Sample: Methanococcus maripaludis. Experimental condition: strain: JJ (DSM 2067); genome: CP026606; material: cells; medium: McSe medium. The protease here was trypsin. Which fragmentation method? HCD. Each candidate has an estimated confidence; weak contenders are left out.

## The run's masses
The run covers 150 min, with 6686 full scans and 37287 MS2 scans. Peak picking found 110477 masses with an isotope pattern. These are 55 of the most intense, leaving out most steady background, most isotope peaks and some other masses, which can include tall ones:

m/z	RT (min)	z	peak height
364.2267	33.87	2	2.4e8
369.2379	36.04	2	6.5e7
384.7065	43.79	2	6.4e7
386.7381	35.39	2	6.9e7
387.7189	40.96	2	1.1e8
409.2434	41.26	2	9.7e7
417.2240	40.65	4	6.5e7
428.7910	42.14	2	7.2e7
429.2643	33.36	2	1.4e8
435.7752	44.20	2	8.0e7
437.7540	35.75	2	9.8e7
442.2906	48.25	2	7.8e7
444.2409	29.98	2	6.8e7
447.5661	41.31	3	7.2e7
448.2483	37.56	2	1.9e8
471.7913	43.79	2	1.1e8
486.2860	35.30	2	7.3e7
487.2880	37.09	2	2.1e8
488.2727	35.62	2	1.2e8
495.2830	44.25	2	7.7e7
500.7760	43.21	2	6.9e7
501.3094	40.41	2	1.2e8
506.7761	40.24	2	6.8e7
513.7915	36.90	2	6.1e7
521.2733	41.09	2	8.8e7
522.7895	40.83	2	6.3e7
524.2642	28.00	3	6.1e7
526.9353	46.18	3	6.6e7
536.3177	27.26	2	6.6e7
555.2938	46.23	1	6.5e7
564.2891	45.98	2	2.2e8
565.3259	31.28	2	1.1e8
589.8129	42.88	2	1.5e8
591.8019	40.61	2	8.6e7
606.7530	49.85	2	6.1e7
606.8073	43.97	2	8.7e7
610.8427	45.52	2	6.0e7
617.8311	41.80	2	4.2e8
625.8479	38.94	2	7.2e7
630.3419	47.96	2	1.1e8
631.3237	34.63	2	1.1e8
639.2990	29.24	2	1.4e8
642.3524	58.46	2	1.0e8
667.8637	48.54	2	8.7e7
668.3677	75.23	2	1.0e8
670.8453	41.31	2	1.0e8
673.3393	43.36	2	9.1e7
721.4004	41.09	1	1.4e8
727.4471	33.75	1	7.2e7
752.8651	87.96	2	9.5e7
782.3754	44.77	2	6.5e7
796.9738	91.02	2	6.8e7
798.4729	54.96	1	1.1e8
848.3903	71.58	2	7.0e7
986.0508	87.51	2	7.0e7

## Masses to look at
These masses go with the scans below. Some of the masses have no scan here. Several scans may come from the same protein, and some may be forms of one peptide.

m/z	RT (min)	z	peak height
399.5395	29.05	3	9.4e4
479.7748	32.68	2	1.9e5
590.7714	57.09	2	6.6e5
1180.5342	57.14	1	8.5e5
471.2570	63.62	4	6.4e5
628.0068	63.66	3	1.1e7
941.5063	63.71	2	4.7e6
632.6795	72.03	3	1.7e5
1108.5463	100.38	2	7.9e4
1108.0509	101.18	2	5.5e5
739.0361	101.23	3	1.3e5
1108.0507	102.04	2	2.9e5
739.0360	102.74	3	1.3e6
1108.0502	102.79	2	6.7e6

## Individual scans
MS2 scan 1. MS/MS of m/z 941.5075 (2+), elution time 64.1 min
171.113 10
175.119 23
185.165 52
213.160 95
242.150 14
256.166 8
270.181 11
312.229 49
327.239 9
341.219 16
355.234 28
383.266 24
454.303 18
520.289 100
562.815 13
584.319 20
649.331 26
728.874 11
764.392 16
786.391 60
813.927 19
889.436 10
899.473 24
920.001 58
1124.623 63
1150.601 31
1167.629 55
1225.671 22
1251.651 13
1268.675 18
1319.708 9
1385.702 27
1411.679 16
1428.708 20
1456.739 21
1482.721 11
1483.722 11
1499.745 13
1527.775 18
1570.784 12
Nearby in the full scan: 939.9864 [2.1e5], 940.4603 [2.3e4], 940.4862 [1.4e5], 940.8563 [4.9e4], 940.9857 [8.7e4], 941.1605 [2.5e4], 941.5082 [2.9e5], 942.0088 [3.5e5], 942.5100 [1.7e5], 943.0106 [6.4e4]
ID: IVVAAC(cam)TPK(carb)IHEPTFR
Probability correct: 0.90
Other possibilities: -
Marked peaks: y1 at 175.12, y4 at 520.29, y5 at 649.33, y6 at 786.39, y7 at 899.47, y9 at 1167.63, y9²⁺ at 584.32, y10 at 1268.68, y11 at 1428.71, y12 at 1499.75, y13 at 1570.78, b2 at 213.16, b3 at 312.23, b4 at 383.27, b5 at 454.30, y9-NH3 at 1150.60, y10-NH3 at 1251.65, y11-NH3 at 1411.68, y12-NH3 at 1482.72, a2 at 185.17, internal-VA at 171.11, internal-VAA at 242.15, internal-VVA at 270.18, internal-VVAA at 341.22, y12-NH3 M+1 at 1483.72

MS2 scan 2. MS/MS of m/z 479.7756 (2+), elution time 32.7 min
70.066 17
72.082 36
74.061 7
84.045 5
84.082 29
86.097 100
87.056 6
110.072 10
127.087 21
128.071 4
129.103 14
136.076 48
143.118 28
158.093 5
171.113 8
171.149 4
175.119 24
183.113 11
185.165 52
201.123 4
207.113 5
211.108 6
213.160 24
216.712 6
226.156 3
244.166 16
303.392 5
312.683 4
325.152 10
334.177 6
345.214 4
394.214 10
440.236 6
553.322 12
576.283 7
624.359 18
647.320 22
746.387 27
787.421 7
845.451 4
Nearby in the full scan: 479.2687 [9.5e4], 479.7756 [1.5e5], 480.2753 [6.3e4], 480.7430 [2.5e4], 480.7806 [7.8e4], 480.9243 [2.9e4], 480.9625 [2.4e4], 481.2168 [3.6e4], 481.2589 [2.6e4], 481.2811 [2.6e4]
Against scan 1, the neutral mass is about 923.46 Da lighter. Shared peaks include that scan's b2. Moved by the same mass: scan 1's y9 to 244.17 (y2 here), y10 to 345.21 (y3 here), y12 to 576.28 (y5 here), y13 to 647.32 (y6 here).
ID: IVVAAC(cam)TPK
Probability correct: 0.99
Other possibilities: -
Marked peaks: y2 at 244.17, y3 at 345.21, y5 at 576.28, y6 at 647.32, y7 at 746.39, y8 at 845.45, b2 at 213.16, y1-H2O at 129.10, y2-H2O at 226.16, a2 at 185.17, internal-VA-CO at 143.12, internal-VA at 171.11, Imm-P at 70.07, Imm-V at 72.08, Imm-T at 74.06, Imm-K-NH3 at 84.08, Imm-L/I at 86.10

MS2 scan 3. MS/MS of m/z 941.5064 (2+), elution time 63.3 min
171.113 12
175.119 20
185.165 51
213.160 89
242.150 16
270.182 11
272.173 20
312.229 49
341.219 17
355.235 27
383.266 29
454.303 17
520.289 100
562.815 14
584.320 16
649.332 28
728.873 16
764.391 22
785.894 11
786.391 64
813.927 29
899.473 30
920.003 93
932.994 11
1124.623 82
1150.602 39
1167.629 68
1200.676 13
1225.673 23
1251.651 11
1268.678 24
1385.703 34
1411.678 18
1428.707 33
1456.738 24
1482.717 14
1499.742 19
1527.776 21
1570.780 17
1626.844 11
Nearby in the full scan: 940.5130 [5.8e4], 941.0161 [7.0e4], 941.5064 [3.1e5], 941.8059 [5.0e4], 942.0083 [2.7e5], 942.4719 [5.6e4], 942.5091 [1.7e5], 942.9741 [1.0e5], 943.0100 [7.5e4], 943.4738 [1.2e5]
Same precursor as scan 1. Shared peaks include that scan's y6, y7, y9, y9²⁺, y10, y11, y12 and y13.
ID: IVVAAC(cam)TPK(carb)IHEPTFR
Probability correct: 0.90
Other possibilities: -
Marked peaks: y1 at 175.12, y4 at 520.29, y5 at 649.33, y6 at 786.39, y7 at 899.47, y9 at 1167.63, y9²⁺ at 584.32, y10 at 1268.68, y11 at 1428.71, y12 at 1499.74, y13 at 1570.78, y13²⁺ at 785.89, b2 at 213.16, b3 at 312.23, b4 at 383.27, b5 at 454.30, y9-NH3 at 1150.60, y10-NH3 at 1251.65, y11-NH3 at 1411.68, y12-NH3 at 1482.72, a2 at 185.17, parent-NH3²⁺ at 932.99, internal-VA at 171.11, internal-VAA at 242.15, internal-VVA at 270.18, internal-VVAA at 341.22

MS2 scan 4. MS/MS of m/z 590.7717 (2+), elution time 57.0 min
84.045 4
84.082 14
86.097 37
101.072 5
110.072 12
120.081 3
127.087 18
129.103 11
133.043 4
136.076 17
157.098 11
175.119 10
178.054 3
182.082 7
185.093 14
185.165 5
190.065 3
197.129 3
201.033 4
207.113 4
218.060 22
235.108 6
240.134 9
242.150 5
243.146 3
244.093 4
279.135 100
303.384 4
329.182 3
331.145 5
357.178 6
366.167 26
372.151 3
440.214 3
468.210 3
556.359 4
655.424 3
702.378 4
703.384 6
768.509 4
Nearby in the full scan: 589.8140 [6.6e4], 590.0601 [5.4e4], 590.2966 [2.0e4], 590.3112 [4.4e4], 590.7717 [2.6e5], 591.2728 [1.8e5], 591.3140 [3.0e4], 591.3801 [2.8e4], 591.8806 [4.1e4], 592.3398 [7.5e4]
ID: GC(cam)LQDAGISPY
Probability correct: 0.99
Other possibilities: -
Marked peaks: y1 at 182.08, y2 at 279.14, y3 at 366.17, b2 at 218.06, b3 at 331.15, a2 at 190.07, internal-SP-CO at 157.10, internal-SP at 185.09, internal-LQ at 242.15, internal-QD at 244.09, internal-AGIS at 329.18, internal-LQD at 357.18, internal-QDAG at 372.15, Imm-Q-NH3 at 84.05, Imm-L/I at 86.10, Imm-Q at 101.07, Imm-C(cam) at 133.04, Imm-Y at 136.08

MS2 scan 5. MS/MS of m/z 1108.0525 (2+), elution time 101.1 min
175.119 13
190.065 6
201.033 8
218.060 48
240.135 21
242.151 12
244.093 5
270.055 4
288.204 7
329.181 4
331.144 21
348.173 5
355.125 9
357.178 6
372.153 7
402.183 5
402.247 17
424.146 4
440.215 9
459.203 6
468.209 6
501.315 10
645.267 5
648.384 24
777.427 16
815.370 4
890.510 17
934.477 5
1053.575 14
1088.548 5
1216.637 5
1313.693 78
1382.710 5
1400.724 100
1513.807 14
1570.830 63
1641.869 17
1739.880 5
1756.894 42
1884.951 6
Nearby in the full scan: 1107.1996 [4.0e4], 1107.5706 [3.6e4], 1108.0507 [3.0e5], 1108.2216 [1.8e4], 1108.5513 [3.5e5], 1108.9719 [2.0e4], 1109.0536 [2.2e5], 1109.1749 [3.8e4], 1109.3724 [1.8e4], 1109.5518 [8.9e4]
Compared with scan 4, this peptide measures about 1034.56 Da heavier. The peaks in common include that scan's b2 and b3. Shifted by that mass: that scan's y1 to 1216.64 (y9 here), y2 to 1313.69 (y10 here), y3 to 1400.72 (y11 here).
ID: GC(cam)LQDAGISPYYLEFVNIR
Probability correct: 0.99
Other possibilities: -
Marked peaks: y1 at 175.12, y2 at 288.20, y3 at 402.25, y4 at 501.32, y5 at 648.38, y6 at 777.43, y7 at 890.51, y8 at 1053.58, y9 at 1216.64, y10 at 1313.69, y11 at 1400.72, y12 at 1513.81, y13 at 1570.83, y14 at 1641.87, y15 at 1756.89, y16 at 1884.95, b2 at 218.06, b3 at 331.14, b4 at 459.20, b6 at 645.27, b8 at 815.37, y11-H2O at 1382.71, y15-NH3 at 1739.88, a2 at 190.07, internal-LQ at 242.15, internal-QD at 244.09, internal-AGIS at 329.18, internal-LQD at 357.18, internal-QDAG at 372.15, internal-C(cam)LQ at 402.18

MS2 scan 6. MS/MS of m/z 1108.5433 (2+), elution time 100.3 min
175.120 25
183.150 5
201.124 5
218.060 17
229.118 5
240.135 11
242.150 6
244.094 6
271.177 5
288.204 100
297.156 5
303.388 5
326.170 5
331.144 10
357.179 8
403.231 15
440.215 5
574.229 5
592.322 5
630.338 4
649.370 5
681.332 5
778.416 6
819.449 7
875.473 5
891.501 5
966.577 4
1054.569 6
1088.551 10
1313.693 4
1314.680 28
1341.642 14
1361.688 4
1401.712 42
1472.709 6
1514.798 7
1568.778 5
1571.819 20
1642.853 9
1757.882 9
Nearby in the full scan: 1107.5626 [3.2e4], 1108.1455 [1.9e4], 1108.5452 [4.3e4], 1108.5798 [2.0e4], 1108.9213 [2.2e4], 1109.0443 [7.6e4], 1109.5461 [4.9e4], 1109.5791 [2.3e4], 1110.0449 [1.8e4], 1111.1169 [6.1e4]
Against scan 5, the neutral mass is about 0.98 Da heavier. Shared peaks include that scan's b2, b3, y1 and y2. Moved by the same mass: scan 5's y3 to 403.23, y5 to 649.37, y6 to 778.42, y7 to 891.50, y8 to 1054.57.
ID: GC(cam)LQDAGISPYYLEFVN(deam)IR
Probability correct: 0.99
Other possibilities: -
Marked peaks: y1 at 175.12, y2 at 288.20, y3 at 403.23, y5 at 649.37, y6 at 778.42, y7 at 891.50, y8 at 1054.57, y10 at 1314.68, y11 at 1401.71, y12 at 1514.80, y13 at 1571.82, y14 at 1642.85, y15 at 1757.88, b2 at 218.06, b3 at 331.14, b5 at 574.23, y2-NH3 at 271.18, internal-IS at 201.12, internal-N(deam)I at 229.12, internal-LQ at 242.15, internal-QD at 244.09, internal-LQD at 357.18

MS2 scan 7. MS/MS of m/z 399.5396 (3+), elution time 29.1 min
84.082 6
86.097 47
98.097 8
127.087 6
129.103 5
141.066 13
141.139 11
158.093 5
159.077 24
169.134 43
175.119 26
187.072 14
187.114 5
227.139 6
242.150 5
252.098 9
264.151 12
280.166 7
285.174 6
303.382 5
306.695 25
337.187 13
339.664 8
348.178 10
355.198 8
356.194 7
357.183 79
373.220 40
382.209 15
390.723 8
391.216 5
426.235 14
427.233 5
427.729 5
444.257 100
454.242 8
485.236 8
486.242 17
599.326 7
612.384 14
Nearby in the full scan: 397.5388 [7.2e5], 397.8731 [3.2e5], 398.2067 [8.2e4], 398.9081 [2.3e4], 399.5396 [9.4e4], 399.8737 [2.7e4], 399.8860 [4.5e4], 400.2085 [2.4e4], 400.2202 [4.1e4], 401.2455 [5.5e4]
ID: unassigned

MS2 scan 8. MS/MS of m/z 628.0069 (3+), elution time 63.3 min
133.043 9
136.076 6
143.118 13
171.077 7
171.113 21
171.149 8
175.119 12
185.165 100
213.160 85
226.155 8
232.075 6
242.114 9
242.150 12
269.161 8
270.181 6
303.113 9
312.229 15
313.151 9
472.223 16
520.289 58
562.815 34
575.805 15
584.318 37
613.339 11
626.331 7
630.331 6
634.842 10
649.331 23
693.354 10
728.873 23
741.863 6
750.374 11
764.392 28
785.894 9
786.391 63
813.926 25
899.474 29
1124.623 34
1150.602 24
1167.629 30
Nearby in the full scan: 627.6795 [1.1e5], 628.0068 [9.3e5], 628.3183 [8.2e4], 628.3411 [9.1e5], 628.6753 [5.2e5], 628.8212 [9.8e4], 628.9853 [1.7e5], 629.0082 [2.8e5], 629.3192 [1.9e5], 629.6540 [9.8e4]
Same neutral mass as scan 3, at another charge and at about the same time. The peaks in common include scan 3's y1, y4, y5, y6, y7, y9, y9²⁺ and y13²⁺.
ID: IVVAAC(cam)TPK(carb)IHEPTFR
Probability correct: 0.75
Other possibilities: -
Marked peaks: y1 at 175.12, y4 at 520.29, y5 at 649.33, y6 at 786.39, y7 at 899.47, y9 at 1167.63, y9²⁺ at 584.32, y10²⁺ at 634.84, y12²⁺ at 750.37, y13²⁺ at 785.89, b2 at 213.16, b3 at 312.23, y9-NH3 at 1150.60, y9-NH3²⁺ at 575.81, y10-NH3²⁺ at 626.33, y12-NH3²⁺ at 741.86, a2 at 185.17, internal-VA-CO at 143.12, internal-VA at 171.11, internal-AC(cam) at 232.08, internal-VAA at 242.15, internal-PK(carb) at 269.16, internal-VVA at 270.18, internal-AAC(cam) at 303.11, Imm-C(cam) at 133.04

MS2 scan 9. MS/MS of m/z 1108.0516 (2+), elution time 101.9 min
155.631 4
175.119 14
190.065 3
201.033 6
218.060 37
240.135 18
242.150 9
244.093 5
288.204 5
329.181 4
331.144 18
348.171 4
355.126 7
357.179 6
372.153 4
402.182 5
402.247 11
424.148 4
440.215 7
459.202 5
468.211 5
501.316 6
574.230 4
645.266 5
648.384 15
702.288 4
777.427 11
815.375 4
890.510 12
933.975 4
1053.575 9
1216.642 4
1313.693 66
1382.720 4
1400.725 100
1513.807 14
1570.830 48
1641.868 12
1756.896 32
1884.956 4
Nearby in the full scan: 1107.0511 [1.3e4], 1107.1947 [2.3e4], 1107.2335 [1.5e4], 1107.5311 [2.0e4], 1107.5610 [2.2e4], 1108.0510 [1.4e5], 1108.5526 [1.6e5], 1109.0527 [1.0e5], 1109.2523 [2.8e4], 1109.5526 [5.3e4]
The same precursor as scan 5. Recurring here: that scan's y9, y10, y11, y12, y13, y14, y15 and y16.
ID: GC(cam)LQDAGISPYYLEFVNIR
Probability correct: 0.99
Other possibilities: -
Marked peaks: y1 at 175.12, y2 at 288.20, y3 at 402.25, y4 at 501.32, y5 at 648.38, y6 at 777.43, y7 at 890.51, y8 at 1053.58, y9 at 1216.64, y10 at 1313.69, y11 at 1400.73, y12 at 1513.81, y13 at 1570.83, y14 at 1641.87, y15 at 1756.90, y16 at 1884.96, b2 at 218.06, b3 at 331.14, b4 at 459.20, b5 at 574.23, b6 at 645.27, b7 at 702.29, b8 at 815.38, y11-H2O at 1382.72, y16-H2O²⁺ at 933.98, a2 at 190.07, internal-LQ at 242.15, internal-QD at 244.09, internal-AGIS at 329.18, internal-LQD at 357.18, internal-QDAG at 372.15, internal-C(cam)LQ at 402.18

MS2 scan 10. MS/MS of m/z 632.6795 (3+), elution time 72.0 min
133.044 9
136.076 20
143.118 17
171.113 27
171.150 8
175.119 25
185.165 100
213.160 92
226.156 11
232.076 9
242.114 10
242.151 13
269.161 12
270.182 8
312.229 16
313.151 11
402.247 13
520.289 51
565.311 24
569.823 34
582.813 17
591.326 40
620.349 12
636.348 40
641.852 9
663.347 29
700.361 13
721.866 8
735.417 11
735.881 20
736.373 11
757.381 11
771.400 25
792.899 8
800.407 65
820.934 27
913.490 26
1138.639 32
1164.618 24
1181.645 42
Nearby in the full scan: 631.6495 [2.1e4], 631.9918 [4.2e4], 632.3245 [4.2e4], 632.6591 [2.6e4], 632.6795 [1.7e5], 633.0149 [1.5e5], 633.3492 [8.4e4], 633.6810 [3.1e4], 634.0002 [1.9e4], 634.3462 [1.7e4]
ID: IVVAAC(cam)TPKIH(cam)EPTFR
Probability correct: 0.45
Other possibilities: IVVAAC(cam)TPKIHE(cam)PTFR [0.15]; IVVAAC(cam)TPK(cam)IHEPTFR [0.10]
Marked peaks for the first candidate: y1 at 175.12, y4 at 520.29, y9 at 1181.65, y9²⁺ at 591.33, y10²⁺ at 641.85, y11²⁺ at 721.87, y12²⁺ at 757.38, y13²⁺ at 792.90, b2 at 213.16, b3 at 312.23, y9-NH3 at 1164.62, y9-NH3²⁺ at 582.81, a2 at 185.17, internal-VA-CO at 143.12, internal-VA at 171.11, internal-PK at 226.16, internal-AC(cam) at 232.08, internal-VAA at 242.15, internal-VVA at 270.18, internal-KIH(cam)E at 565.31, Imm-C(cam) at 133.04

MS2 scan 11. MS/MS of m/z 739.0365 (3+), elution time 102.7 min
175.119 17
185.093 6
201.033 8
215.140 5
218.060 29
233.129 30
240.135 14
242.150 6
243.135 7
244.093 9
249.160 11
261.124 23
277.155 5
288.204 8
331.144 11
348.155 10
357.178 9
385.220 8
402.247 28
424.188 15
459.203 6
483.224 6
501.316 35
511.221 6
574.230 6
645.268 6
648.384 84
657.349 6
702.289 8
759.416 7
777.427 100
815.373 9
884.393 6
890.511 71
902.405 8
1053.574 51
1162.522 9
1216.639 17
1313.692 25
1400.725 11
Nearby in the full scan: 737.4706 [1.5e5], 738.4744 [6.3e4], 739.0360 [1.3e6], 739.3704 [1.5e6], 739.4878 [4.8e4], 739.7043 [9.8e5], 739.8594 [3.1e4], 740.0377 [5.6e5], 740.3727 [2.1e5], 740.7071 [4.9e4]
Same neutral mass as scan 9, at another charge. The peaks in common include scan 9's y4, y5, y6, y7, y8, y9, y10 and y11.
ID: GC(cam)LQDAGISPYYLEFVNIR
Probability correct: 0.99
Other possibilities: -
Marked peaks: y1 at 175.12, y2 at 288.20, y3 at 402.25, y4 at 501.32, y5 at 648.38, y6 at 777.43, y7 at 890.51, y8 at 1053.57, y9 at 1216.64, y10 at 1313.69, y10²⁺ at 657.35, y11 at 1400.73, b2 at 218.06, b3 at 331.14, b4 at 459.20, b5 at 574.23, b6 at 645.27, b7 at 702.29, b8 at 815.37, b9 at 902.41, b11 at 1162.52, y3-NH3 at 385.22, y6-H2O at 759.42, b9-H2O at 884.39, internal-SP at 185.09, internal-LE-CO at 215.14, internal-PY-CO at 233.13, internal-LQ at 242.15, internal-LE at 243.14, internal-QD at 244.09, internal-YL-CO at 249.16, internal-PY at 261.12, internal-YL at 277.16, internal-SPY at 348.16, internal-LQD at 357.18, internal-PYY at 424.19, internal-SPYY at 511.22

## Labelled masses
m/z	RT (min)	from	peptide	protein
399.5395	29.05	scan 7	unlabelled	-
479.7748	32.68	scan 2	IVVAAC(cam)TPK	hdrA
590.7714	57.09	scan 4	GC(cam)LQDAGISPY	hdrA
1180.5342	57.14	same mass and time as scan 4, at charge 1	GC(cam)LQDAGISPY	hdrA
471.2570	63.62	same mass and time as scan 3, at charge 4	IVVAAC(cam)TPK(carb)IHEPTFR	hdrA
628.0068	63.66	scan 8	IVVAAC(cam)TPK(carb)IHEPTFR (uncertain)	hdrA, if the peptide is right
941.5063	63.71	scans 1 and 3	IVVAAC(cam)TPK(carb)IHEPTFR	hdrA
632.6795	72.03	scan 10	IVVAAC(cam)TPKIH(cam)EPTFR (only a guess)	hdrA, if the peptide is right
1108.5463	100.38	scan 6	GC(cam)LQDAGISPYYLEFVN(deam)IR	hdrA
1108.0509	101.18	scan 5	GC(cam)LQDAGISPYYLEFVNIR	hdrA
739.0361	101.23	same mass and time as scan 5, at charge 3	GC(cam)LQDAGISPYYLEFVNIR	hdrA
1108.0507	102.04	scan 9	GC(cam)LQDAGISPYYLEFVNIR	hdrA
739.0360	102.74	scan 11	GC(cam)LQDAGISPYYLEFVNIR	hdrA
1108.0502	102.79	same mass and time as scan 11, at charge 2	GC(cam)LQDAGISPYYLEFVNIR	hdrA

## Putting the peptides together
- Scans 1, 2, 3, 4, 5, 6, 9 and 11: 4 peptides of H(2)/formate:CoB-CoM heterodisulfide,ferredoxin reductase subunit A (hdrA, Q6LWL2). These scans cover residues 66-100 of its 658 residues. Scans 8 and 10 may belong here too.